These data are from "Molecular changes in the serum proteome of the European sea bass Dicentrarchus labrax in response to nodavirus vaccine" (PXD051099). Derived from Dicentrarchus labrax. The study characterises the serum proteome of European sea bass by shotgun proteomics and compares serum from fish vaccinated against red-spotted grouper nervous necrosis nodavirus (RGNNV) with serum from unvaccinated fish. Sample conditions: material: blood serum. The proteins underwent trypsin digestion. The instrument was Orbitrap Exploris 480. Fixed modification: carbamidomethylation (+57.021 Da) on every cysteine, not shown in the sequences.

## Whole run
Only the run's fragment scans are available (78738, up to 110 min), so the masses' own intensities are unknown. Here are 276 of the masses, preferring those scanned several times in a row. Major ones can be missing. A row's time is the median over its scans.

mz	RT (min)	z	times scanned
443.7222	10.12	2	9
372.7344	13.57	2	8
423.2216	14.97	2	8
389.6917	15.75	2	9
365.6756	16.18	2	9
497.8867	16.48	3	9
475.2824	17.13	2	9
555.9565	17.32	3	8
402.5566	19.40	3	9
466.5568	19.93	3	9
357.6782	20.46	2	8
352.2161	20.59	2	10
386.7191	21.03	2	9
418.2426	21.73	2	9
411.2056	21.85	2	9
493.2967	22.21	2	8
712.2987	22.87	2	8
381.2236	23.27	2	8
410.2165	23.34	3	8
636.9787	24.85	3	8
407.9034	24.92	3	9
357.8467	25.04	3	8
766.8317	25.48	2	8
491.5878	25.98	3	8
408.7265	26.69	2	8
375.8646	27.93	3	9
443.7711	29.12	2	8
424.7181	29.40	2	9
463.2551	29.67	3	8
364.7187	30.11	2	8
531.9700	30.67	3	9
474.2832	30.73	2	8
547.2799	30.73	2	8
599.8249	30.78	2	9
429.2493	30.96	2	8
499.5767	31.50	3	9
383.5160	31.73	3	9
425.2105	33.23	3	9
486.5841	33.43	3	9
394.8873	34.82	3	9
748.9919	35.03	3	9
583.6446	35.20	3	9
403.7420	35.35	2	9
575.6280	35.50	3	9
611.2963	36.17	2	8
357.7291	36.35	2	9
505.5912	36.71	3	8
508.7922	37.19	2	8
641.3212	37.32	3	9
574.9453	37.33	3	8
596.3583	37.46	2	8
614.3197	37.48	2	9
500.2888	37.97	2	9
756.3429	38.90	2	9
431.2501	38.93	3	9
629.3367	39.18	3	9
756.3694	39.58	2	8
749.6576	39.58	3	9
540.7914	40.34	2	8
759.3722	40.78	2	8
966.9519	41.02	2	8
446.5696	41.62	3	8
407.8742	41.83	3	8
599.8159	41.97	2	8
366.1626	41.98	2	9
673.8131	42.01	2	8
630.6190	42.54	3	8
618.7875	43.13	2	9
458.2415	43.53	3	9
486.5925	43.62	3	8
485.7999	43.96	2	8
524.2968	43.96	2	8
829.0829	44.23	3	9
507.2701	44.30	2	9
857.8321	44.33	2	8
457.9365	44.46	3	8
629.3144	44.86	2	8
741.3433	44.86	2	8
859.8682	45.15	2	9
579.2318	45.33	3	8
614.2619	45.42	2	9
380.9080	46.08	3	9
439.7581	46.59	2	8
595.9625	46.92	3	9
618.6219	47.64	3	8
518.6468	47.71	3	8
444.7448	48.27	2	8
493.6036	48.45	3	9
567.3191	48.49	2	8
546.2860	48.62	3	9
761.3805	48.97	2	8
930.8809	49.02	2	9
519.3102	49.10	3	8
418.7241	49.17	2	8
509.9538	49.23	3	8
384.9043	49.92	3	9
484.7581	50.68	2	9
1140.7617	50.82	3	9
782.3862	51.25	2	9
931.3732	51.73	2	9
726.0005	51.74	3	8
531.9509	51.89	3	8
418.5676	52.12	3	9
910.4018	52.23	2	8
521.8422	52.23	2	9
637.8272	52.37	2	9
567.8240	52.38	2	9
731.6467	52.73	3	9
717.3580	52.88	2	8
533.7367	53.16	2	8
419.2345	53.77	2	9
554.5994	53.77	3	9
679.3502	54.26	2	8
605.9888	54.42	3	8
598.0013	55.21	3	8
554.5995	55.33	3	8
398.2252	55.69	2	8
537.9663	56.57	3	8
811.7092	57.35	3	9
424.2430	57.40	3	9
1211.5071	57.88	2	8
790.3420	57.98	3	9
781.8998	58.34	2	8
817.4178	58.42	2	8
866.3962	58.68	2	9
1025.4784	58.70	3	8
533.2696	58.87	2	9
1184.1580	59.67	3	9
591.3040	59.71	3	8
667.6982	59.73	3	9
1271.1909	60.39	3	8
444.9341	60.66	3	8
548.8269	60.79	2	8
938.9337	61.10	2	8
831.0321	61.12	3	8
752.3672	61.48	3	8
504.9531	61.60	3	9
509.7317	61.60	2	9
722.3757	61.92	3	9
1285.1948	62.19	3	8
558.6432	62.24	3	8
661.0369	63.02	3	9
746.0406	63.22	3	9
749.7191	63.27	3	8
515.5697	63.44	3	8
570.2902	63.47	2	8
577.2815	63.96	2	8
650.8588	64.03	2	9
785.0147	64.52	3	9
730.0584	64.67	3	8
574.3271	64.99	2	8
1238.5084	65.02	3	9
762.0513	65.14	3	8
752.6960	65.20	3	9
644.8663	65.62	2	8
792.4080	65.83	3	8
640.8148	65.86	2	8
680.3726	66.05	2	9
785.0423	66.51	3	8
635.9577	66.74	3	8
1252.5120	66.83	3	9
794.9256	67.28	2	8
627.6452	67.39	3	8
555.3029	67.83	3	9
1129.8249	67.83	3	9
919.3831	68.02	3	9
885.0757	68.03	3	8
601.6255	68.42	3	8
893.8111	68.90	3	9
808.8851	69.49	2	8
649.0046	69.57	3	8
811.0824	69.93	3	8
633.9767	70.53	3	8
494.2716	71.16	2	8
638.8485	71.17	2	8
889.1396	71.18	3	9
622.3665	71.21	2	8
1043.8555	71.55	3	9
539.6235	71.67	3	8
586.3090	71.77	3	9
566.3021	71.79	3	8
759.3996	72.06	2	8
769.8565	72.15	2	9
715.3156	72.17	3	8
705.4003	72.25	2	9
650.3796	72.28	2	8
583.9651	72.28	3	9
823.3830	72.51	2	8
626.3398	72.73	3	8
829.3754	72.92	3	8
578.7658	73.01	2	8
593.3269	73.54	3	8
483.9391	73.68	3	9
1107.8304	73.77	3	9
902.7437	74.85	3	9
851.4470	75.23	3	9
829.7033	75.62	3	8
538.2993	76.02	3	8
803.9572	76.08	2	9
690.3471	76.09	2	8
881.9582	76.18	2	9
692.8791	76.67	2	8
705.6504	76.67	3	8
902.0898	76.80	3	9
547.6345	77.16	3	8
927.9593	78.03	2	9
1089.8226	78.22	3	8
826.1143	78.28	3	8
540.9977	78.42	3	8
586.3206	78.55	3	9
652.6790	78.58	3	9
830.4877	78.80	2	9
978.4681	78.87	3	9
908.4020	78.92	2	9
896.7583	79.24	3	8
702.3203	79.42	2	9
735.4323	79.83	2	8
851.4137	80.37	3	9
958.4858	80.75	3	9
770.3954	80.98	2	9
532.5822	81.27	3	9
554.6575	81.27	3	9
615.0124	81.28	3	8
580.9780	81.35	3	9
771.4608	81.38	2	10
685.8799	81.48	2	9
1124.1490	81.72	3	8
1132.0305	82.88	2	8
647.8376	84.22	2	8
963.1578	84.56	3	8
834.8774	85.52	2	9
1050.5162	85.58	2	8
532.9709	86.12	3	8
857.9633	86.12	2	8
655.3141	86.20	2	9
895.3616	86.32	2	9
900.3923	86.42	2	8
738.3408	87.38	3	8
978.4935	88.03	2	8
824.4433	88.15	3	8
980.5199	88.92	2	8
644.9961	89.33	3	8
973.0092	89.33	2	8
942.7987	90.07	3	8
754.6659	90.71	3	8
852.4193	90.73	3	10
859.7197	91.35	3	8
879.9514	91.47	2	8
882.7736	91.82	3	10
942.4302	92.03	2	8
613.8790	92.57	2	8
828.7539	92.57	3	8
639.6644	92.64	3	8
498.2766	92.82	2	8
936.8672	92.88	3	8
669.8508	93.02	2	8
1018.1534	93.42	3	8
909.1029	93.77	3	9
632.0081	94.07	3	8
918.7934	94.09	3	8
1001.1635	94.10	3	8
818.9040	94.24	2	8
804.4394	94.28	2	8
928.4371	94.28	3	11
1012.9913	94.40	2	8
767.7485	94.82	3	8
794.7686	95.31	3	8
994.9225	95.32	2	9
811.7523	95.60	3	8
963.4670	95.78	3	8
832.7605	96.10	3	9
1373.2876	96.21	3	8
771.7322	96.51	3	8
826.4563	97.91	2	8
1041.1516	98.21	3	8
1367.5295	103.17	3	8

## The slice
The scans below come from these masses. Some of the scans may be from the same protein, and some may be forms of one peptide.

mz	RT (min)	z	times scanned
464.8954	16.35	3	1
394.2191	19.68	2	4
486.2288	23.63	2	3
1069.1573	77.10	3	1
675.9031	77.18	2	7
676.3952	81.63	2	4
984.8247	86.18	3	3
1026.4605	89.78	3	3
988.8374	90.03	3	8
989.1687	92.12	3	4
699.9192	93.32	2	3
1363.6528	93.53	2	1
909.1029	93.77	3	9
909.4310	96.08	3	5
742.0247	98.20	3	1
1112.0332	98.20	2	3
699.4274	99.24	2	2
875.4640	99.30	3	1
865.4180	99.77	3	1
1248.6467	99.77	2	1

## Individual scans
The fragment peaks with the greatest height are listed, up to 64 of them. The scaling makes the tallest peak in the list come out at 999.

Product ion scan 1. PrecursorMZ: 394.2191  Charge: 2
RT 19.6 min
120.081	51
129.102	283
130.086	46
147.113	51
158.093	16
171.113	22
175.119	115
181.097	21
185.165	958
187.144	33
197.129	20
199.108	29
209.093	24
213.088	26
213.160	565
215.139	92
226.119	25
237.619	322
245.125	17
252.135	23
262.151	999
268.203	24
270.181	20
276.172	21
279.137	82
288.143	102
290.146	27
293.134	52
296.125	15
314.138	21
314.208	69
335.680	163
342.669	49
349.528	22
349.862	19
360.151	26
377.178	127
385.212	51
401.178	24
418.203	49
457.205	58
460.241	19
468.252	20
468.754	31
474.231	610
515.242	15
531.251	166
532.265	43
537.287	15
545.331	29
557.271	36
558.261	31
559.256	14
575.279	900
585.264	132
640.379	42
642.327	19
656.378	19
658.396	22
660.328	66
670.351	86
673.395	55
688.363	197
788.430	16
Fragment ions: 175.119 (y1 +R) | 262.151 (y2 +S) | 377.178 (y3 +D) | 474.231 (y4 +P) | 237.619 (y4++) | 575.279 (y5 +T) | 288.143 (y5++) | 688.363 (y6 +L) | 213.160 (b2 +VL) | 314.208 (b3 +T) | 158.093 (y1-NH3) | 245.125 (y2-NH3) | 360.151 (y3-NH3) | 457.205 (y4-NH3) | 557.271 (y5-H2O) | 279.137 (y5-H2O++) | 670.351 (y6-H2O) | 335.680 (y6-H2O++) | 185.165 (a2) | 385.212 (prec-H2O++) | 171.113 (TP-CO internal) | 181.097 (TP-H2O internal) | 187.144 (LT-CO internal) | 197.129 (LT-H2O internal) | 199.108 (TP internal) | 213.088 (PD internal) | 215.139 (LT internal)
Proposed peptide: VLTPDSR - secure
From: Angiotensinogen (agt, A0A8C4E112)

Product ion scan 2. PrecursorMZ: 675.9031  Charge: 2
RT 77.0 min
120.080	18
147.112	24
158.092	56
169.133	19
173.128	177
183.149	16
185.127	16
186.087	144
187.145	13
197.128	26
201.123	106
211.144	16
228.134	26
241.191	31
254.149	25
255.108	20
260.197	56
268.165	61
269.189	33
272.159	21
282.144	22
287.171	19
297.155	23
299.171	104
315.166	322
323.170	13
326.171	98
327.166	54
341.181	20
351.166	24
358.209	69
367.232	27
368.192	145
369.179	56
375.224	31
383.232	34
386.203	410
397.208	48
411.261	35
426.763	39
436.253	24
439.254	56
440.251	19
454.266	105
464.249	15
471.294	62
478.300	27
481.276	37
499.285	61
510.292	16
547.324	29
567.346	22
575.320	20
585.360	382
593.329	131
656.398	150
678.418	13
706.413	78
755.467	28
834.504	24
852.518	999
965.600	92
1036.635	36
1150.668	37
Fragment ions: 147.112 (y1 +K) | 260.197 (y2 +I) | 375.224 (y3 +D) | 585.360 (y5 +PL) | 656.398 (y6 +A) | 755.467 (y7 +V) | 852.518 (y8 +P) | 426.763 (y8++) | 965.600 (y9 +L) | 1036.635 (y10 +A) | 201.123 (b2 +SL) | 315.166 (b3 +N) | 386.203 (b4 +A) | 499.285 (b5 +L) | 567.346 (y5-H2O) | 834.504 (y8-H2O) | 297.155 (b3-H2O) | 368.192 (b4-H2O) | 369.179 (b4-NH3) | 481.276 (b5-H2O) | 173.128 (a2) | 287.171 (a3) | 358.209 (a4) | 471.294 (a5) | 158.092 (NA-CO internal) | 169.133 (PV-CO internal) | 183.149 (LP-CO internal) | 185.127 (AL internal) | 186.087 (NA internal) | 197.128 (PV internal) | 211.144 (LP internal) | 228.134 (LN internal) | 268.165 (PVA internal) | 299.171 (LNA internal) | 326.171 (PLD internal) | 397.208 (APLD internal) | 439.254 (PLDI internal) | 478.300 (PVAPL internal) | 593.329 (PVAPLD internal)
Proposed peptide: SLNALPVAPLDIK - secure
From: Angiotensinogen (agt, A0A8C4E112)

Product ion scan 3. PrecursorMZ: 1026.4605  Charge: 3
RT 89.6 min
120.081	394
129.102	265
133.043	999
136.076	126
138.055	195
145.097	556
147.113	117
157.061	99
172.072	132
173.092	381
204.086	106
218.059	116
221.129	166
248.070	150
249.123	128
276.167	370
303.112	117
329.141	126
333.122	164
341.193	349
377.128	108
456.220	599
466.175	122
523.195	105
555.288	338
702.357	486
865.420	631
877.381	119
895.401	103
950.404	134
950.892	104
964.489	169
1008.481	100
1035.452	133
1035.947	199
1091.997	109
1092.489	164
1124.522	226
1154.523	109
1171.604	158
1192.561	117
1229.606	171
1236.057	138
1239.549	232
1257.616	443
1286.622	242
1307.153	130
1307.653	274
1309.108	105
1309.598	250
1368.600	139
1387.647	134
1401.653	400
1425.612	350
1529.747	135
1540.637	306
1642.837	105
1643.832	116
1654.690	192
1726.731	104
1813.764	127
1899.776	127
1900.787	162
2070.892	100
Fragment ions: 147.113 (y1 +K) | 341.193 (y3 +GH) | 456.220 (y4 +D) | 555.288 (y5 +V) | 702.357 (y6 +F) | 865.420 (y7 +Y) | 964.489 (y8 +V) | 1124.522 (y9 +C) | 1239.549 (y10 +D) | 1368.600 (y11 +E) | 1425.612 (y12 +G) | 1540.637 (y13 +D) | 1654.690 (y14 +N) | 1899.776 (y17 +SSA) | 950.404 (y17++) | 1035.452 (y19++ +GL) | 1091.997 (y20++ +L) | 173.092 (b2 +TA) | 333.122 (b3 +C) | 895.401 (b8) | 1008.481 (b9 +L) | 129.102 (y1-H2O) | 877.381 (b8-H2O) | 145.097 (a2) | 248.070 (CS internal) | 466.175 (ACSF internal) | 523.195 (CSFQ internal) | 120.081 (F immonium) | 133.043 (C(cam) immonium) | 136.076 (Y immonium) | 1035.947 (y19++ M+1) | 1900.787 (y17 M+1)
Proposed peptide: TACSFQSLLGLSSANDGEDCVYFVDGHK - secure
From: Angiotensinogen (agt, A0A8C4E112)

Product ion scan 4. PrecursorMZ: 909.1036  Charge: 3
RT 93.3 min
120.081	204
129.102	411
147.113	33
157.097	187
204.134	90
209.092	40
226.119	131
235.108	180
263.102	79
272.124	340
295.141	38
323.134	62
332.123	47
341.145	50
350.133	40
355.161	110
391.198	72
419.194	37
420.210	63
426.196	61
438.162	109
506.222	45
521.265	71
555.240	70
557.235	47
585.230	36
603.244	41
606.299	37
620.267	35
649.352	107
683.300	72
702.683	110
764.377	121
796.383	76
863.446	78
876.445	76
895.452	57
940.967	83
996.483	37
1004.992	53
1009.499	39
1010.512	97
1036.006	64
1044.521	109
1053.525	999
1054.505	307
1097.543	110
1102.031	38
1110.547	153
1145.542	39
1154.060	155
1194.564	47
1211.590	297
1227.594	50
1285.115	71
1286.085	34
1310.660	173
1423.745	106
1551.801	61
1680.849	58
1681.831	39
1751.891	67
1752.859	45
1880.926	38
Fragment ions: 147.113 (y1 +K) | 204.134 (y2 +G) | 420.210 (y4 +SE) | 649.352 (y6 +KT) | 764.377 (y7 +D) | 863.446 (y8 +V) | 1010.512 (y9 +F) | 1097.543 (y10 +S) | 1211.590 (y11 +N) | 606.299 (y11++) | 1310.660 (y12 +V) | 1423.745 (y13 +L) | 1551.801 (y14 +Q) | 1680.849 (y15 +E) | 1751.891 (y16 +A) | 876.445 (y16++) | 1880.926 (y17 +E) | 940.967 (y17++) | 1004.992 (y18++ +Q) | 1053.525 (y19++ +P) | 1110.547 (y20++ +N) | 1154.060 (y21++ +S) | 1227.594 (y22++ +F) | 1285.115 (y23++ +D) | 157.097 (b2 +GV) | 272.124 (b3 +D) | 419.194 (b4 +F) | 506.222 (b5 +S) | 620.267 (b6 +N) | 1194.564 (y11-NH3) | 996.483 (y18-NH3++) | 1044.521 (y19-H2O++) | 1102.031 (y20-NH3++) | 1145.542 (y21-NH3++) | 603.244 (b6-NH3) | 129.102 (a2) | 391.198 (a4) | 226.119 (PQ internal) | 235.108 (FS internal) | 263.102 (DF internal) | 332.123 (DFS-H2O internal) | 350.133 (DFS internal) | 355.161 (PQE internal) | 426.196 (PQEA internal) | 555.240 (PQEAE internal) | 683.300 (PQEAEQ internal) | 120.081 (F immonium)
Proposed peptide: GVDFSNPQEAEQLVNSFVDKTSEGK - secure
From: Angiotensinogen (agt, A0A8C4E112)

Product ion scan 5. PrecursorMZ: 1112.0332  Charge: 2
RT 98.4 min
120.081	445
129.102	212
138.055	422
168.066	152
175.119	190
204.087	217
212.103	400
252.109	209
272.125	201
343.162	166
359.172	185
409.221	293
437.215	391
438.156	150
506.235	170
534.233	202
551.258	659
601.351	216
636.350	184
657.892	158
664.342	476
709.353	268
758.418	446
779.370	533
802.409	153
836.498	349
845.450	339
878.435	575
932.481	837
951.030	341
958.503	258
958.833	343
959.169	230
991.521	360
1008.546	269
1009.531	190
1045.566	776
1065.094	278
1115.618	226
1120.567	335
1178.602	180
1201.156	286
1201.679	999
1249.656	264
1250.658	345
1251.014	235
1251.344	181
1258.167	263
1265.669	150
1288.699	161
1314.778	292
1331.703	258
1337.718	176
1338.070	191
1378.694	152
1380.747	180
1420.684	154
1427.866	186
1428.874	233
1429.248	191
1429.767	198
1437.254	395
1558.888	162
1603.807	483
Against scan 4, the neutral mass is about 502.24 Da lighter. Recurring here: that scan's b3 and b5. Moved by the same mass, divided by the ion's charge: that scan's y11 to 709.353 (y6 here), y15 to 1178.602 (y10 here), y16 to 1249.656 (y11 here), y17 to 1378.694 (y12 here), y19++ to 802.409 (y14++ here).
Fragment ions: 709.353 (y6) | 1178.602 (y10) | 1249.656 (y11 +A) | 1378.694 (y12 +E) | 1603.807 (y14 +PQ) | 802.409 (y14++) | 272.125 (b3 +GVD) | 506.235 (b5 +FS) | 129.102 (a2) | 120.081 (F immonium) | 1250.658 (y11 M+1)
Proposed peptide: GVDFSNPQEAEQLVNSFVDK - probable
From: Angiotensinogen (agt, A0A8C4E112)

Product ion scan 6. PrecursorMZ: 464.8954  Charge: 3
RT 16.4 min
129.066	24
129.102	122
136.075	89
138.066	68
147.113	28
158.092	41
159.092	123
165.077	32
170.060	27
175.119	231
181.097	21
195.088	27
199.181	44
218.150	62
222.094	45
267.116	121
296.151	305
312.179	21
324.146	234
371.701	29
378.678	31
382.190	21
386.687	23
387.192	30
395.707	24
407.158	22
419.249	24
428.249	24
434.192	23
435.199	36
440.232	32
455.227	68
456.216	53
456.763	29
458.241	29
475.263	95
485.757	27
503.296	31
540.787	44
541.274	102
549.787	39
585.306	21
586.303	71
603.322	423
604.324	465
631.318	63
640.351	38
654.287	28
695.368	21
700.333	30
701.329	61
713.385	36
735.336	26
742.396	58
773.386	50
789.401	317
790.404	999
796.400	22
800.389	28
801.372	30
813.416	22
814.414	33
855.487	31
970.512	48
Fragment ions: 175.119 (y1 +R) | 312.179 (y2 +H) | 440.232 (y3 +Q) | 742.396 (y6 +SSK) | 371.701 (y6++) | 855.487 (y7 +L) | 428.249 (y7++) | 970.512 (y8 +D) | 485.757 (y8++) | 549.787 (y9++ +Q) | 631.318 (y10++ +Y) | 158.092 (y1-NH3) | 540.787 (y9-H2O++) | 541.274 (y9-NH3++) | 267.116 (a2) | 136.075 (Y immonium)
Proposed peptide: MYQDLSSKQHR - secure
From: Angiotensinogen (agt, A0A8C4E112)

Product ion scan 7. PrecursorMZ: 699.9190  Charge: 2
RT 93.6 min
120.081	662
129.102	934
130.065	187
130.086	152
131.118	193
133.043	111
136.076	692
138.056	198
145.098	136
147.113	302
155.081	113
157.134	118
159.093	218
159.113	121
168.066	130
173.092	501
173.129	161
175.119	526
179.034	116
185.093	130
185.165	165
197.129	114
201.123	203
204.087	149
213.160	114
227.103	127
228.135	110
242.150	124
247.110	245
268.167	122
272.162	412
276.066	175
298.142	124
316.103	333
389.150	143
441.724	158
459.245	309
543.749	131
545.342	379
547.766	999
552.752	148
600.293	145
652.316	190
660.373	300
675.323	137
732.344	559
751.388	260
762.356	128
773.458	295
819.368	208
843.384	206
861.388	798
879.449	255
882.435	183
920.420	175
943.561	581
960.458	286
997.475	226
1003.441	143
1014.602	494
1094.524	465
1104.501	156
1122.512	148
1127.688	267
Fragment ions: 175.119 (y1 +R) | 545.342 (y5) | 660.373 (y6 +N(deam)) | 773.458 (y7 +L) | 943.561 (y9 +GL) | 1014.602 (y10 +A) | 1127.688 (y11 +L) | 173.092 (b2 +TA) | 272.162 (b3 +V) | 155.081 (b2-H2O) | 145.098 (a2) | 242.150 (LAG internal)
Proposed peptide: TAVLAGLLN(deam)SLGLR - secure
From: Angiotensinogen (agt, A0A8C4E112)

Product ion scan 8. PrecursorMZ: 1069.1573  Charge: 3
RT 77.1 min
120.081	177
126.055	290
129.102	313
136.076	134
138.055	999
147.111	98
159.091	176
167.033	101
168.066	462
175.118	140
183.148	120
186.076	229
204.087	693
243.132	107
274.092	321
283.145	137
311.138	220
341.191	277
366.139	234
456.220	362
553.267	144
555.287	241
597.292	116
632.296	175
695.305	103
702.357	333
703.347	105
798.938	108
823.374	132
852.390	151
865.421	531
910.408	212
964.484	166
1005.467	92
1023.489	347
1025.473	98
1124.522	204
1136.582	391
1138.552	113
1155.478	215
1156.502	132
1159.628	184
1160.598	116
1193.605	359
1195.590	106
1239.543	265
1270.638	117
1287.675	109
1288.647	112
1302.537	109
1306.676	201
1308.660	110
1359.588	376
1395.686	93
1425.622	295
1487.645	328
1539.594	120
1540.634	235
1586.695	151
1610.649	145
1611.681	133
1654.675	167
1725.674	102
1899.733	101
Compared with scan 3, the neutral mass is about 128.09 Da heavier. Shared peaks include scan 3's y6, y7, y8, y9, y10, y12, y13 and y14. Moved by the same mass: scan 3's b8 to 1023.489 (b9 here), b9 to 1136.582 (b10 here).
Fragment ions: 147.111 (y1 +K) | 341.191 (y3 +GH) | 456.220 (y4 +D) | 555.287 (y5 +V) | 702.357 (y6 +F) | 865.421 (y7 +Y) | 964.484 (y8 +V) | 1124.522 (y9 +C) | 1239.543 (y10 +D) | 1425.622 (y12 +GE) | 1540.634 (y13 +D) | 1654.675 (y14 +N) | 823.374 (b7) | 910.408 (b8 +S) | 1023.489 (b9 +L) | 1136.582 (b10 +L) | 1193.605 (b11 +G) | 597.292 (b11++) | 1306.676 (b12 +L) | 129.102 (y1-H2O) | 1005.467 (b9-H2O) | 283.145 (YF-CO internal) | 311.138 (YF internal) | 120.081 (F immonium) | 136.076 (Y immonium)
Proposed peptide: KTACSFQSLLGLSSANDGEDCVYFVDGHK - secure
From: Angiotensinogen (agt, A0A8C4E112)

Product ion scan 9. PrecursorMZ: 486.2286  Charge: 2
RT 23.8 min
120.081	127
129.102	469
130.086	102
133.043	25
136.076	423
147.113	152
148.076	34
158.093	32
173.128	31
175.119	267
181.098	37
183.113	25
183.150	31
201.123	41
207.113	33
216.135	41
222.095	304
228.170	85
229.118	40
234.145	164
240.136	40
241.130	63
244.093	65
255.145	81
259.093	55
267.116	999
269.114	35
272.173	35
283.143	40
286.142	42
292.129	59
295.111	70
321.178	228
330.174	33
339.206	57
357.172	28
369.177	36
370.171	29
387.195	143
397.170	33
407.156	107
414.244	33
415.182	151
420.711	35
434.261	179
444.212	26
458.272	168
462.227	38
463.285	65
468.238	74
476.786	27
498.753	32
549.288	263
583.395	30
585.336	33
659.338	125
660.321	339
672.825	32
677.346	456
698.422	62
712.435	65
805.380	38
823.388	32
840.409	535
Compared with scan 6, this peptide measures about 421.22 Da lighter. Shifted by that mass, divided by the ion's charge: scan 6's y6 to 321.178 (y3 here), y7 to 434.261 (y4 here), y8 to 549.288 (y5 here), y10++ to 420.711 (y7++ here).
Fragment ions: 147.113 (y1 +K) | 234.145 (y2 +S) | 321.178 (y3 +S) | 434.261 (y4 +L) | 549.288 (y5 +D) | 677.346 (y6 +Q) | 840.409 (y7 +Y) | 420.711 (y7++) | 295.111 (b2 +MY) | 129.102 (y1-H2O) | 130.086 (y1-NH3) | 216.135 (y2-H2O) | 659.338 (y6-H2O) | 660.321 (y6-NH3) | 330.174 (y6-H2O++) | 823.388 (y7-NH3) | 267.116 (a2) | 173.128 (LS-CO internal) | 183.113 (LS-H2O internal) | 201.123 (LS internal) | 229.118 (DL internal) | 244.093 (QD internal) | 292.129 (YQ internal) | 407.156 (YQD internal) | 444.212 (QDLS internal) | 136.076 (Y immonium)
Proposed peptide: MYQDLSSK - secure
From: Angiotensinogen (agt, A0A8C4E112)
Likely interfering peptide: TREVVLPR (2+, m/z 485.30): 175.119 (y1) | 272.173 (y2) | 387.195 (b3) | 583.395 (y5) | 585.336 (b5) | 698.422 (b6) | 712.435 (y6)

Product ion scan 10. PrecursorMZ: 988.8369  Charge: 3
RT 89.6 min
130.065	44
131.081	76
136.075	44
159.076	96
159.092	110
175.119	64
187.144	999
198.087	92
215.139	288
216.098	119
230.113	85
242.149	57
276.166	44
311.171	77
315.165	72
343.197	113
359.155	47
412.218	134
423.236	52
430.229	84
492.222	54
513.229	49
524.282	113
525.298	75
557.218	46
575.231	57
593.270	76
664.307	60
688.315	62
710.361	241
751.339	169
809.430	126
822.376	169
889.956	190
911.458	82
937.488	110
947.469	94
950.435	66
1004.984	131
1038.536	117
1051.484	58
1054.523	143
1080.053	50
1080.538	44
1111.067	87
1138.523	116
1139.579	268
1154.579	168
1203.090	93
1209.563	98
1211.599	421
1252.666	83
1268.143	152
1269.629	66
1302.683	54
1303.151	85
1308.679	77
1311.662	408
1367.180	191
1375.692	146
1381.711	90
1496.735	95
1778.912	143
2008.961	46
Fragment ions: 175.119 (y1 +R) | 276.166 (y2 +T) | 423.236 (y3 +F) | 524.282 (y4 +T) | 710.361 (y5 +W) | 809.430 (y6 +V) | 937.488 (y7 +Q) | 1038.536 (y8 +T) | 1139.579 (y9 +T) | 1252.666 (y10 +I) | 1381.711 (y11 +E) | 1496.735 (y12 +D) | 1778.912 (y15 +GPK) | 889.956 (y15++) | 947.469 (y16++ +D) | 2008.961 (y17 +D) | 1004.984 (y17++) | 1054.523 (y18++ +V) | 1111.067 (y19++ +L) | 1154.579 (y20++ +S) | 1211.599 (y21++ +N) | 1268.143 (y22++ +I) | 1311.662 (y23++ +S) | 1375.692 (y24++ +Q) | 215.139 (b2 +TL) | 343.197 (b3 +Q) | 430.229 (b4 +S) | 1203.090 (y21-NH3++) | 1303.151 (y23-NH3++) | 1367.180 (y24-NH3++) | 412.218 (b4-H2O) | 525.298 (b5-H2O) | 187.144 (a2) | 198.087 (QS-H2O internal) | 216.098 (QS internal) | 230.113 (TQ internal) | 242.149 (LQ internal) | 315.165 (SIN internal) | 159.092 (W immonium)
Proposed peptide: TLQSINSLVDDGPKDEITTQVWTFTR - secure
From: Angiotensinogen (agt, A0A8C4E112)

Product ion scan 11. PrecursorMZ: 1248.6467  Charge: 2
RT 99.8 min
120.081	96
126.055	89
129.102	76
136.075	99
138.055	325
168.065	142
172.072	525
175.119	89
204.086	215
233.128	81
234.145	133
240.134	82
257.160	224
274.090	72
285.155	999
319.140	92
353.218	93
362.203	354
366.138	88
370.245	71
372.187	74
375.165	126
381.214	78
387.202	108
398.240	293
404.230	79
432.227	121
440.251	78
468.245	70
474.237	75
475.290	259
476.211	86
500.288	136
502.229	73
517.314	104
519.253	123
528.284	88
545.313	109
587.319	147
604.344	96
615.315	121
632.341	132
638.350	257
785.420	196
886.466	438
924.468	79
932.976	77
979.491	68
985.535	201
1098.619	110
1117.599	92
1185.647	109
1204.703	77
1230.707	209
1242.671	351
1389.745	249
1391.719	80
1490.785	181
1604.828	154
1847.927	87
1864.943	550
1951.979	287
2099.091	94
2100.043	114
Fragment ions: 234.145 (y2 +SK) | 362.203 (y4 +GA) | 475.290 (y5 +L) | 638.350 (y6 +Y) | 785.420 (y7 +F) | 886.466 (y8 +T) | 985.535 (y9 +V) | 1098.619 (y10 +L) | 1185.647 (y11 +S) | 1242.671 (y12 +G) | 1389.745 (y13 +F) | 1490.785 (y14 +T) | 1604.828 (y15 +N) | 1864.943 (y17 +PY) | 932.976 (y17++) | 1951.979 (y18 +S) | 172.072 (b2 +GN) | 285.155 (b3 +I) | 398.240 (b4 +L) | 545.313 (b5 +F) | 632.341 (b6 +S) | 129.102 (y1-H2O) | 1847.927 (y17-NH3) | 924.468 (y17-NH3++) | 381.214 (b4-NH3) | 528.284 (b5-NH3) | 615.315 (b6-NH3) | 257.160 (a3) | 370.245 (a4) | 517.314 (a5) | 604.344 (a6) | 375.165 (PYN internal) | 476.211 (PYNT internal) | 120.081 (F immonium) | 136.075 (Y immonium)
Proposed peptide: GNILFSPYNTFGSLVTFYLGASK - secure
From: Angiotensinogen (agt, A0A8C4E112)

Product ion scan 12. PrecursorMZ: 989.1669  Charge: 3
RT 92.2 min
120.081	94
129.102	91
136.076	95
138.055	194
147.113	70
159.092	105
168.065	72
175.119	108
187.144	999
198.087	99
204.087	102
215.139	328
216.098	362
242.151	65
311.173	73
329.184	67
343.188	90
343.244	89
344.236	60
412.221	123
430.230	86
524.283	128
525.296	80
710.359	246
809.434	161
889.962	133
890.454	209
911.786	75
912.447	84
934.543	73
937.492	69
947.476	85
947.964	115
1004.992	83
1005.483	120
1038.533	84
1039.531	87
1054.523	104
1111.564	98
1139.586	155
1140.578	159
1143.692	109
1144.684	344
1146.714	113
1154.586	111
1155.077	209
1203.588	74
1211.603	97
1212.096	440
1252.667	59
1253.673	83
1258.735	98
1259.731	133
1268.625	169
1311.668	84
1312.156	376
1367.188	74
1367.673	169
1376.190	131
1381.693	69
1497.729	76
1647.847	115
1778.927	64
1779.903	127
Fragment ions: 175.119 (y1 +R) | 524.283 (y4 +TFT) | 710.359 (y5 +W) | 809.434 (y6 +V) | 937.492 (y7 +Q) | 1038.533 (y8 +T) | 1139.586 (y9 +T) | 1252.667 (y10 +I) | 1381.693 (y11 +E) | 1778.927 (y15) | 889.962 (y15++) | 947.476 (y16++ +D) | 1004.992 (y17++ +D) | 1054.523 (y18++ +V) | 1154.586 (y20++ +SL) | 1212.096 (y21++ +N(deam)) | 1268.625 (y22++ +I) | 1312.156 (y23++ +S) | 1376.190 (y24++ +Q) | 215.139 (b2 +TL) | 430.230 (b4 +QS) | 1203.588 (y21-NH3++) | 1367.188 (y24-H2O++) | 1367.673 (y24-NH3++) | 412.221 (b4-H2O) | 525.296 (b5-H2O) | 187.144 (a2) | 198.087 (QS-H2O internal) | 216.098 (QS internal) | 242.151 (LQ internal) | 311.173 (LQS-H2O internal) | 329.184 (LQS internal) | 120.081 (F immonium) | 159.092 (W immonium) | 1039.531 (y8 M+1) | 1253.673 (y10 M+1)
Proposed peptide: TLQSIN(deam)SLVDDGPKDEITTQVWTFTR - outside chance / TLQSINSLVDDGPKDEITTQ(deam)VWTFTR - outside chance
These differ only in where the modification sits.
From: Angiotensinogen (agt, A0A8C4E112), if the peptide is right

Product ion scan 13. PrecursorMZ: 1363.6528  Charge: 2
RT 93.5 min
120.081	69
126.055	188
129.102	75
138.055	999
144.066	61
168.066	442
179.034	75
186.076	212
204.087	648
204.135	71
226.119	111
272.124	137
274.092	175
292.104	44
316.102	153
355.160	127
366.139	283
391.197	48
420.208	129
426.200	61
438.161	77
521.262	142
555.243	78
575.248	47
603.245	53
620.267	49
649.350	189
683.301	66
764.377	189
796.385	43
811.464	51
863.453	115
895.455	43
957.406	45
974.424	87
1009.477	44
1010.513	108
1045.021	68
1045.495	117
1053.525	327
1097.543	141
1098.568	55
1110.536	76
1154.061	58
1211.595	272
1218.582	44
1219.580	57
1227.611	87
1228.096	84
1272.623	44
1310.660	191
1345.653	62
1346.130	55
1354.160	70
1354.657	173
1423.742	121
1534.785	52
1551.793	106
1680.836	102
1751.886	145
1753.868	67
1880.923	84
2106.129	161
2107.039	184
Fragment ions: 204.135 (y2 +GK) | 420.208 (y4 +SE) | 521.262 (y5 +T) | 649.350 (y6 +K) | 764.377 (y7 +D) | 863.453 (y8 +V) | 1010.513 (y9 +F) | 1097.543 (y10 +S) | 1211.595 (y11 +N) | 1310.660 (y12 +V) | 1423.742 (y13 +L) | 1551.793 (y14 +Q) | 1680.836 (y15 +E) | 1751.886 (y16 +A) | 1880.923 (y17 +E) | 1053.525 (y19++ +PQ) | 1110.536 (y20++ +N) | 1154.061 (y21++ +S) | 1227.611 (y22++ +F) | 272.124 (b3 +GVD) | 620.267 (b6 +FSN) | 974.424 (b9 +PQE) | 1534.785 (y14-NH3) | 1045.021 (y19-NH3++) | 1218.582 (y22-H2O++) | 603.245 (b6-NH3) | 957.406 (b9-NH3) | 129.102 (a2) | 1354.160 (prec-H2O++) | 1354.657 (prec-NH3++) | 226.119 (PQ internal) | 355.160 (PQE internal) | 426.200 (PQEA internal) | 555.243 (PQEAE internal) | 683.301 (PQEAEQ internal) | 120.081 (F immonium)
Proposed peptide: GVDFSNPQEAEQLVNSFVDKTSEGK isolated at M+1 - secure
From: Angiotensinogen (agt, A0A8C4E112)

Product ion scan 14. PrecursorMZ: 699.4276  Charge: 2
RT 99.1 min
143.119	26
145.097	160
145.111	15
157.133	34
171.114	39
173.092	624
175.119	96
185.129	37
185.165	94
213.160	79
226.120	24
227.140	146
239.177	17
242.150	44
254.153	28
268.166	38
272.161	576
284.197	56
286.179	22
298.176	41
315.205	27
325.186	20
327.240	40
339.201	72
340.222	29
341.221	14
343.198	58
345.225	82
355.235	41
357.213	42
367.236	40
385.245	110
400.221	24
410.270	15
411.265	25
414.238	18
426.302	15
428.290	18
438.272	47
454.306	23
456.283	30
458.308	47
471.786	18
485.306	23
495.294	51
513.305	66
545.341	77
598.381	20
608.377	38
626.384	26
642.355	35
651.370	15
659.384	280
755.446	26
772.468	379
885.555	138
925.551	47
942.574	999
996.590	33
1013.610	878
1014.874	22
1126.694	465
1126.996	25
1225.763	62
Relative to scan 7, the neutral mass is about 0.98 Da lighter. The peaks in common include scan 7's b2, b3, y1 and y5. Moved by the same mass: scan 7's y6 to 659.384, y7 to 772.468, y9 to 942.574, y10 to 1013.610, y11 to 1126.694.
Fragment ions: 175.119 (y1 +R) | 345.225 (y3 +GL) | 458.308 (y4 +L) | 545.341 (y5 +S) | 659.384 (y6 +N) | 772.468 (y7 +L) | 885.555 (y8 +L) | 942.574 (y9 +G) | 471.786 (y9++) | 1013.610 (y10 +A) | 1126.694 (y11 +L) | 1225.763 (y12 +V) | 173.092 (b2 +TA) | 272.161 (b3 +V) | 385.245 (b4 +L) | 456.283 (b5 +A) | 513.305 (b6 +G) | 626.384 (b7 +L) | 642.355 (y6-NH3) | 755.446 (y7-NH3) | 925.551 (y9-NH3) | 996.590 (y10-NH3) | 254.153 (b3-H2O) | 367.236 (b4-H2O) | 438.272 (b5-H2O) | 495.294 (b6-H2O) | 608.377 (b7-H2O) | 145.097 (a2) | 428.290 (a5) | 485.306 (a6) | 143.119 (AV-CO internal) | 157.133 (LA-CO internal) | 171.114 (AV internal) | 185.129 (LA internal) | 185.165 (VL-CO internal) | 213.160 (VL internal) | 242.150 (LAG internal) | 284.197 (AVL internal) | 341.221 (LLN internal) | 355.235 (AVLA internal)
Proposed peptide: TAVLAGLLNSLGLR - secure
From: Angiotensinogen (agt, A0A8C4E112)

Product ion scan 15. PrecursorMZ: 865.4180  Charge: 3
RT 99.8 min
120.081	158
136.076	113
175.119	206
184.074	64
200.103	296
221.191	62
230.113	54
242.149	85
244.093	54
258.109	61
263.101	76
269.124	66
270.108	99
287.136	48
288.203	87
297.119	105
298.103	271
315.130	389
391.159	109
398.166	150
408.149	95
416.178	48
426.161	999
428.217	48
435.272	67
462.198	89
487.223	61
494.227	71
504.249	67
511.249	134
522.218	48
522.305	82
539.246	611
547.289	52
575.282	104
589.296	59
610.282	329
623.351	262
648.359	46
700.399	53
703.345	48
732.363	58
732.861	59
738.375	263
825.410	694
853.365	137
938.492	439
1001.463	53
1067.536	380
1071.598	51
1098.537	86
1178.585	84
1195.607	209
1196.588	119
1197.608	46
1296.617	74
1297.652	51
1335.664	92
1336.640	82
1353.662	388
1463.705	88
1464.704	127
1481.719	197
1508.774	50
Fragment ions: 175.119 (y1 +R) | 288.203 (y2 +I) | 435.272 (y3 +F) | 522.305 (y4 +S) | 623.351 (y5 +T) | 738.375 (y6 +D) | 825.410 (y7 +S) | 938.492 (y8 +L) | 1067.536 (y9 +E) | 1353.662 (y12 +GTQ) | 1481.719 (y13 +Q) | 298.103 (b3 +(pyro)-QDA) | 426.161 (b4 +Q) | 539.246 (b5 +L) | 610.282 (b6 +A) | 853.365 (b8 +QD) | 589.296 (y10-H2O++) | 1335.664 (y12-H2O) | 1336.640 (y12-NH3) | 1463.705 (y13-H2O) | 1464.704 (y13-NH3) | 732.363 (y13-H2O++) | 408.149 (b4-H2O) | 522.218 (b5-NH3) | 270.108 (a3) | 398.166 (a4) | 511.249 (a5) | 200.103 (AQ internal) | 230.113 (TQ internal) | 242.149 (QL internal) | 244.093 (QD internal) | 258.109 (QE internal) | 263.101 (DF internal) | 269.124 (QGT-H2O internal) | 287.136 (QGT internal) | 315.130 (DAQ internal) | 391.159 (QDF internal) | 416.178 (GTQE internal) | 428.217 (DAQL internal) | 462.198 (AQDF internal) | 120.081 (F immonium) | 732.861 (y13-H2O++ M+1)
Proposed peptide: (pyro)-QDAQLAQDFIQGTQELSDTSFIR - secure
From: Angiotensinogen (agt, A0A8C4E112)

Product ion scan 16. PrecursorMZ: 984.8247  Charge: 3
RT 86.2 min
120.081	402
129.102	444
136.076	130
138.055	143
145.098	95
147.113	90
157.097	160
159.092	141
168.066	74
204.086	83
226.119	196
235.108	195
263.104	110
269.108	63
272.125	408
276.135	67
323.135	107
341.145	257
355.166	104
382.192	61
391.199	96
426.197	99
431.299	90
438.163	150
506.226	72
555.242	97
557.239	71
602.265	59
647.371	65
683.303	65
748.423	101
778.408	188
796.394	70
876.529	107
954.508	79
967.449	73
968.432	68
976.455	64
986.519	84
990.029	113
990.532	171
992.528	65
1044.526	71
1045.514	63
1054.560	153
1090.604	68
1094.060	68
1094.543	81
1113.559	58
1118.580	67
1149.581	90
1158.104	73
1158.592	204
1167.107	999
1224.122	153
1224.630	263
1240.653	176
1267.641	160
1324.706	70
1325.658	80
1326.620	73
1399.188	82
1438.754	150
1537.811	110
Against scan 4, this peptide measures about 227.16 Da heavier. Recurring here: scan 4's b2, b3, b5 and y1. Moved by the same mass: scan 4's y2 to 431.299 (y4 here), y4 to 647.371 (y6 here), y8 to 1090.604 (y10 here), y10 to 1324.706 (y12 here), y11 to 1438.754 (y13 here).
Fragment ions: 147.113 (y1 +K) | 431.299 (y4 +GKV) | 647.371 (y6 +SE) | 748.423 (y7 +T) | 1090.604 (y10 +VDK) | 1324.706 (y12 +SF) | 1438.754 (y13 +N) | 1537.811 (y14 +V) | 954.508 (y17++ +EQL) | 990.029 (y18++ +A) | 1054.560 (y19++ +E) | 1118.580 (y20++ +Q) | 1167.107 (y21++ +P) | 1224.122 (y22++ +N) | 1267.641 (y23++ +S) | 157.097 (b2 +GV) | 272.125 (b3 +D) | 506.226 (b5 +FS) | 1158.104 (y21-H2O++) | 1158.592 (y21-NH3++) | 602.265 (b6-H2O) | 129.102 (a2) | 226.119 (PQ internal) | 235.108 (FS internal) | 263.104 (DF internal) | 426.197 (PQEA internal) | 555.242 (PQEAE internal) | 683.303 (PQEAEQ internal) | 120.081 (F immonium) | 990.532 (y18++ M+1) | 1224.630 (y22++ M+1)
Proposed peptide: GVDFSNPQEAEQLVNSFVDKTSEGKVK - secure
From: Angiotensinogen (agt, A0A8C4E112)

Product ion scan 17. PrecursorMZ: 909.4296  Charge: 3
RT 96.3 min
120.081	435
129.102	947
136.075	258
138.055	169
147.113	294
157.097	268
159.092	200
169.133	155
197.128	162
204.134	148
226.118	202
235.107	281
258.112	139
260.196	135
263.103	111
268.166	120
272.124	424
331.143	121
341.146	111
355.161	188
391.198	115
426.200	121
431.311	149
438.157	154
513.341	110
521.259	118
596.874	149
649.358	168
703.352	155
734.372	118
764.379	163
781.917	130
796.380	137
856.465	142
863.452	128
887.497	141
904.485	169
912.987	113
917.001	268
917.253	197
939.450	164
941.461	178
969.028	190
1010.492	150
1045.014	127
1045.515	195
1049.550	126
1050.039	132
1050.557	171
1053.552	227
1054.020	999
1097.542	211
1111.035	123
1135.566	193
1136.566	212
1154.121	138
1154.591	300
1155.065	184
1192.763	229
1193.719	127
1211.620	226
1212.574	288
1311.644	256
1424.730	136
Against scan 4, the neutral mass is about 0.98 Da heavier. Recurring here: scan 4's b2, b3, y1, y2, y6, y7, y8 and y10. Shifted by that mass, divided by the ion's charge: that scan's y11 to 1212.574, y12 to 1311.644, y13 to 1424.730, y17++ to 941.461, y19++ to 1054.020.
Fragment ions: 147.113 (y1 +K) | 204.134 (y2 +G) | 521.259 (y5 +TSE) | 649.358 (y6 +K) | 764.379 (y7 +D) | 863.452 (y8 +V) | 1097.542 (y10 +SF) | 1212.574 (y11 +N(deam)) | 1311.644 (y12 +V) | 1424.730 (y13 +L) | 941.461 (y17++) | 1054.020 (y19++ +PQ) | 1111.035 (y20++ +N) | 157.097 (b2 +GV) | 272.124 (b3 +D) | 1045.014 (y19-H2O++) | 129.102 (a2) | 226.118 (PQ internal) | 235.107 (FS internal) | 263.103 (DF internal) | 355.161 (PQE internal) | 426.200 (PQEA internal) | 120.081 (F immonium) | 1045.515 (y19-H2O++ M+1)
Proposed peptide: GVDFSNPQEAEQLVN(deam)SFVDKTSEGK - secure
From: Angiotensinogen (agt, A0A8C4E112)

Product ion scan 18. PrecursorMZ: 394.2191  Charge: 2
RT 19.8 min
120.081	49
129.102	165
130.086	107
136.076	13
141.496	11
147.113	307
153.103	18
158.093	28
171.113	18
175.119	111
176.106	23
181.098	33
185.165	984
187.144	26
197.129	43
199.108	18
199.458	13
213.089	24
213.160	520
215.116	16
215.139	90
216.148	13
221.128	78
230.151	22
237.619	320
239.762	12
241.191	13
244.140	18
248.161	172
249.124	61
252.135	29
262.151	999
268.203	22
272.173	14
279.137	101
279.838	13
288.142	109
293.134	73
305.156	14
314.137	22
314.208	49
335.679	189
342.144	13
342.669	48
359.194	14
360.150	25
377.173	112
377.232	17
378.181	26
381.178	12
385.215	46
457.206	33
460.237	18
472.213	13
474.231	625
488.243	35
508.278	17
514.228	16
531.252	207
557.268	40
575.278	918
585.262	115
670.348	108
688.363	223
The same precursor as scan 1 and at about the same time. Shared peaks include that scan's b3, y1, y2, y4, y4++, y5, y5++ and y6.
Fragment ions: 175.119 (y1 +R) | 262.151 (y2 +S) | 474.231 (y4 +PD) | 237.619 (y4++) | 575.278 (y5 +T) | 288.142 (y5++) | 688.363 (y6 +L) | 213.160 (b2 +VL) | 314.208 (b3 +T) | 158.093 (y1-NH3) | 244.140 (y2-H2O) | 360.150 (y3-NH3) | 457.206 (y4-NH3) | 557.268 (y5-H2O) | 279.137 (y5-H2O++) | 670.348 (y6-H2O) | 335.679 (y6-H2O++) | 508.278 (b5-H2O) | 185.165 (a2) | 385.215 (prec-H2O++) | 171.113 (TP-CO internal) | 181.098 (TP-H2O internal) | 187.144 (LT-CO internal) | 197.129 (LT-H2O internal) | 199.108 (TP internal) | 213.089 (PD internal) | 215.139 (LT internal) | 314.137 (TPD internal)
Proposed peptide: VLTPDSR - probable
From: Angiotensinogen (agt, A0A8C4E112)

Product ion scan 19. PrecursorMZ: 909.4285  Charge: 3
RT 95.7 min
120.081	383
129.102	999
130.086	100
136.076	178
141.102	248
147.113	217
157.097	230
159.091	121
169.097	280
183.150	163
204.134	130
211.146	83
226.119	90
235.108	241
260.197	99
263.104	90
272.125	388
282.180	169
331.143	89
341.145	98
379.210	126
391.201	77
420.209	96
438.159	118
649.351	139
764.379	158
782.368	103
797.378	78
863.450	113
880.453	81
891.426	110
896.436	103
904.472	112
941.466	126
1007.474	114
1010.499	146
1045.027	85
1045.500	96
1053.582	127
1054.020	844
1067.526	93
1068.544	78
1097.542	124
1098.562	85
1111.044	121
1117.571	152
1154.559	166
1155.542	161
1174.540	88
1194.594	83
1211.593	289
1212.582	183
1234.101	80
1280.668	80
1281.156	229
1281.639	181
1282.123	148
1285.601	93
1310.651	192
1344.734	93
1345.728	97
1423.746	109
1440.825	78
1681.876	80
Same precursor as scan 17. A modification may sit on another residue here, which would move the fragments between the two sites. Recurring here: scan 17's y2, y6, y7, y8, y10, y17++, y19++ and y20++.
Fragment ions: 147.113 (y1 +K) | 204.134 (y2 +G) | 420.209 (y4 +SE) | 649.351 (y6 +KT) | 764.379 (y7 +D) | 863.450 (y8 +V) | 1097.542 (y10 +SF) | 1211.593 (y11 +N) | 1310.651 (y12 +V) | 1423.746 (y13 +L) | 941.466 (y17++) | 1054.020 (y19++ +PQ) | 1111.044 (y20++ +N) | 1154.559 (y21++ +S) | 1285.601 (y23++ +DF) | 157.097 (b2 +GV) | 272.125 (b3 +D) | 130.086 (y1-NH3) | 1045.500 (y19-NH3++) | 129.102 (a2) | 226.119 (PQ internal) | 235.108 (FS internal) | 263.104 (DF internal) | 120.081 (F immonium)
Proposed peptide: GVDFSNPQEAEQ(deam)LVNSFVDKTSEGK - favoured / GVDFSNPQ(deam)EAEQLVNSFVDKTSEGK - outside chance
These differ only in where the modification sits.
From: Angiotensinogen (agt, A0A8C4E112)

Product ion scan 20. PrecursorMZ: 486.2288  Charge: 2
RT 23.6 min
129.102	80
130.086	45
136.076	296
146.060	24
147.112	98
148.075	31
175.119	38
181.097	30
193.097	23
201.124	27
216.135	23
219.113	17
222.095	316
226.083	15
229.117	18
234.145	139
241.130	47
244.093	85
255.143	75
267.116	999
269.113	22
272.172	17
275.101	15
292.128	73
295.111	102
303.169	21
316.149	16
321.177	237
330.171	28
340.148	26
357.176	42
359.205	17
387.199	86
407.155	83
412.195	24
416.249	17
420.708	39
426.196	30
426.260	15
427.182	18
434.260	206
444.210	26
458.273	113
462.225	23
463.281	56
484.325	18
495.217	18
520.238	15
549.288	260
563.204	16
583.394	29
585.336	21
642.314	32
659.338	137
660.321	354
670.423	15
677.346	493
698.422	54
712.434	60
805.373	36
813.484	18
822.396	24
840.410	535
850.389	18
Same precursor as scan 9 and at about the same time. Recurring here: scan 9's y1, y2, y3, y4, y5, y6, y7 and y7++.
Fragment ions: 147.112 (y1 +K) | 234.145 (y2 +S) | 321.177 (y3 +S) | 434.260 (y4 +L) | 549.288 (y5 +D) | 677.346 (y6 +Q) | 840.410 (y7 +Y) | 420.708 (y7++) | 295.111 (b2 +MY) | 129.102 (y1-H2O) | 130.086 (y1-NH3) | 216.135 (y2-H2O) | 303.169 (y3-H2O) | 416.249 (y4-H2O) | 659.338 (y6-H2O) | 660.321 (y6-NH3) | 330.171 (y6-H2O++) | 822.396 (y7-H2O) | 412.195 (y7-NH3++) | 267.116 (a2) | 201.124 (LS internal) | 229.117 (DL internal) | 244.093 (QD internal) | 292.128 (YQ internal) | 316.149 (DLS internal) | 357.176 (QDL internal) | 407.155 (YQD internal) | 444.210 (QDLS internal) | 520.238 (YQDL internal) | 136.076 (Y immonium)
Proposed peptide: MYQDLSSK - secure
From: Angiotensinogen (agt, A0A8C4E112)
Likely interfering peptide: TREVVLPR (2+, m/z 485.30): 175.119 (y1) | 272.172 (y2) | 387.199 (b3) | 484.325 (y4) | 583.394 (y5) | 585.336 (b5) | 698.422 (b6) | 712.434 (y6)

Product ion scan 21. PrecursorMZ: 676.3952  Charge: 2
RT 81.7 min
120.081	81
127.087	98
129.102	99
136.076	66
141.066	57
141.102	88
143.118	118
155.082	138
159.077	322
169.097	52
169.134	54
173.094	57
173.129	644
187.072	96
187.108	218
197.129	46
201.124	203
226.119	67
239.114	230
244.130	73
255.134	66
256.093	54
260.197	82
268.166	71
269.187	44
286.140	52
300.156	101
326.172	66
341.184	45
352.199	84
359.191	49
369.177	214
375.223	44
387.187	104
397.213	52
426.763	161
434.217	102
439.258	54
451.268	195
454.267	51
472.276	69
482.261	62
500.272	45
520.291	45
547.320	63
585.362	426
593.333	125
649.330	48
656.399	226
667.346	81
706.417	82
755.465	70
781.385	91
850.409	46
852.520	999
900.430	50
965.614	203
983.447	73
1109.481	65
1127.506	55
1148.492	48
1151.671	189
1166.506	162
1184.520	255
Compared with scan 2, this peptide measures about 0.98 Da heavier. Shared peaks include that scan's b2, y2, y3, y5, y6, y7, y8 and y8++. Moved by the same mass: scan 2's b4 to 387.187, b5 to 500.272.
Fragment ions: 260.197 (y2 +IK) | 375.223 (y3 +D) | 585.362 (y5 +PL) | 656.399 (y6 +A) | 755.465 (y7 +V) | 852.520 (y8 +P) | 426.763 (y8++) | 1151.671 (y11 +N(deam)AL) | 201.124 (b2 +SL) | 387.187 (b4 +N(deam)A) | 500.272 (b5 +L) | 129.102 (y1-H2O) | 369.177 (b4-H2O) | 482.261 (b5-H2O) | 173.129 (a2) | 359.191 (a4) | 472.276 (a5) | 141.102 (AP-CO internal) | 159.077 (N(deam)A-CO internal) | 169.097 (AP internal) | 169.134 (PV-CO internal) | 187.072 (N(deam)A internal) | 197.129 (PV internal) | 268.166 (PVA internal) | 300.156 (LN(deam)A internal) | 326.172 (PLD internal) | 439.258 (PLDI internal) | 593.333 (PVAPLD internal)
Proposed peptide: SLN(deam)ALPVAPLDIK - secure
From: Angiotensinogen (agt, A0A8C4E112)

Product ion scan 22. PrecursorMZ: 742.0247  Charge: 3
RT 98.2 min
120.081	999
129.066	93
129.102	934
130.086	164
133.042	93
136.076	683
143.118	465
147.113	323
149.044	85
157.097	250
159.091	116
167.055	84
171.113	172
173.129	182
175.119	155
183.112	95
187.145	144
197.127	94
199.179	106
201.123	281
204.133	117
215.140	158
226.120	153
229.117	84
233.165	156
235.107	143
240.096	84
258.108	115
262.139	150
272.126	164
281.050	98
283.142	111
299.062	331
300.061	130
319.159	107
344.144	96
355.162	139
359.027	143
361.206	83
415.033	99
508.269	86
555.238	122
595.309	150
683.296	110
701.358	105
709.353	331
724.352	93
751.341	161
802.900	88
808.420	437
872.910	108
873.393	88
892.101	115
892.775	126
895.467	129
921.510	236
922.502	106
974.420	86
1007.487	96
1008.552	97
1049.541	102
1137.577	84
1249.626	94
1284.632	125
Fragment ions: 147.113 (y1 +K) | 262.139 (y2 +D) | 361.206 (y3 +V) | 508.269 (y4 +F) | 595.309 (y5 +S) | 709.353 (y6 +N) | 808.420 (y7 +V) | 921.510 (y8 +L) | 1249.626 (y11 +AEQ) | 157.097 (b2 +GV) | 272.126 (b3 +D) | 974.420 (b9) | 130.086 (y1-NH3) | 129.102 (a2) | 355.162 (PQE internal) | 555.238 (PQEAE internal) | 683.296 (PQEAEQ internal) | 120.081 (F immonium)
Proposed peptide: GVDFSNPQEAEQLVNSFVDK isolated at M+1 - secure
From: Angiotensinogen (agt, A0A8C4E112)

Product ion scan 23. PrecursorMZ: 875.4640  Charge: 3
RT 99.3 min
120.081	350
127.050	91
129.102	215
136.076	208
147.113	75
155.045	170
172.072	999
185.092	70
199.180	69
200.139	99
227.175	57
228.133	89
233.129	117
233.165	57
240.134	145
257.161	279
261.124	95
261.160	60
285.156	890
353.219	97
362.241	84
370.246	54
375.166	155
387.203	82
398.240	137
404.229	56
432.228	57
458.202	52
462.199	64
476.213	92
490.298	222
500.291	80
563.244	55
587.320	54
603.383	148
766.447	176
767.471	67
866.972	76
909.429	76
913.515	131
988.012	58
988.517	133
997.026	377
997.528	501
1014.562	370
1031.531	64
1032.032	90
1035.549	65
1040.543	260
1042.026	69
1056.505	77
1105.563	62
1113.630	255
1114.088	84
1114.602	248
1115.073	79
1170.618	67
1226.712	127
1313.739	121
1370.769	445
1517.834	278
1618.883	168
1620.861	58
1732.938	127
Compared with scan 11, the neutral mass is about 128.09 Da heavier. Recurring here: that scan's b2, b3 and b4. Shifted by that mass: that scan's y2 to 362.241 (y3 here), y4 to 490.298 (y5 here), y5 to 603.383 (y6 here), y6 to 766.447 (y7 here), y7 to 913.515 (y8 here).
Fragment ions: 147.113 (y1 +K) | 362.241 (y3 +SK) | 490.298 (y5 +GA) | 603.383 (y6 +L) | 766.447 (y7 +Y) | 913.515 (y8 +F) | 1014.562 (y9 +T) | 1113.630 (y10 +V) | 1226.712 (y11 +L) | 1313.739 (y12 +S) | 1370.769 (y13 +G) | 1517.834 (y14 +F) | 1618.883 (y15 +T) | 1732.938 (y16 +N) | 866.972 (y16++) | 997.026 (y18++ +PY) | 1040.543 (y19++ +S) | 1170.618 (y21++ +LF) | 172.072 (b2 +GN) | 285.156 (b3 +I) | 398.240 (b4 +L) | 129.102 (y1-H2O) | 997.528 (y9-NH3) | 988.012 (y18-H2O++) | 988.517 (y18-NH3++) | 1031.531 (y19-H2O++) | 1032.032 (y19-NH3++) | 1105.563 (y20-NH3++) | 155.045 (b2-NH3) | 257.161 (a3) | 370.246 (a4) | 185.092 (SP internal) | 199.180 (IL-CO internal) | 200.139 (NI-CO internal) | 227.175 (IL internal) | 228.133 (NI internal) | 233.129 (PY-CO internal) | 233.165 (LF-CO internal) | 261.124 (PY internal) | 261.160 (LF internal) | 375.166 (PYN internal) | 462.199 (SPYN internal) | 476.213 (PYNT internal) | 120.081 (F immonium) | 136.076 (Y immonium)
Proposed peptide: GNILFSPYNTFGSLVTFYLGASKK - secure
From: Angiotensinogen (agt, A0A8C4E112)

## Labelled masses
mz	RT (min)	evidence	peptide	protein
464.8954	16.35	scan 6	MYQDLSSKQHR	agt
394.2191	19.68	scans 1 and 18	VLTPDSR	agt
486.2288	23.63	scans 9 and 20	MYQDLSSK	agt
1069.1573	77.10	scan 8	KTACSFQSLLGLSSANDGEDCVYFVDGHK	agt
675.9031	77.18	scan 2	SLNALPVAPLDIK	agt
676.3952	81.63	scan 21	SLN(deam)ALPVAPLDIK	agt
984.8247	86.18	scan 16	GVDFSNPQEAEQLVNSFVDKTSEGKVK	agt
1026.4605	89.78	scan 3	TACSFQSLLGLSSANDGEDCVYFVDGHK	agt
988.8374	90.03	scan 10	TLQSINSLVDDGPKDEITTQVWTFTR	agt
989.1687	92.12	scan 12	TLQSIN(deam)SLVDDGPKDEITTQVWTFTR (only a guess)	agt, if the peptide is right
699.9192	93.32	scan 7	TAVLAGLLN(deam)SLGLR	agt
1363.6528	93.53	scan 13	GVDFSNPQEAEQLVNSFVDKTSEGK isolated at M+1	agt
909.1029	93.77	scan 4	GVDFSNPQEAEQLVNSFVDKTSEGK	agt
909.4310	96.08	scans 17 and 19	GVDFSNPQEAEQLVN(deam)SFVDKTSEGK	agt
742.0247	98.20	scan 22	GVDFSNPQEAEQLVNSFVDK isolated at M+1	agt
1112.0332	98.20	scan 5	GVDFSNPQEAEQLVNSFVDK	agt
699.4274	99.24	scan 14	TAVLAGLLNSLGLR	agt
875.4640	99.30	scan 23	GNILFSPYNTFGSLVTFYLGASKK	agt
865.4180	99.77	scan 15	(pyro)-QDAQLAQDFIQGTQELSDTSFIR	agt
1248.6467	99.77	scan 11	GNILFSPYNTFGSLVTFYLGASK	agt

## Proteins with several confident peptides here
- Scans 1, 2, 3, 4, 5, 6, 7, 8, 9, 10, 11, 13, 14, 15, 16, 17, 18, 19, 20, 21, 22 and 23: 14 peptides of Angiotensinogen (agt, A0A8C4E112). These scans cover residues 50-69, 85-161 and 165-240 of its 462 residues. Scan 12 may belong here too.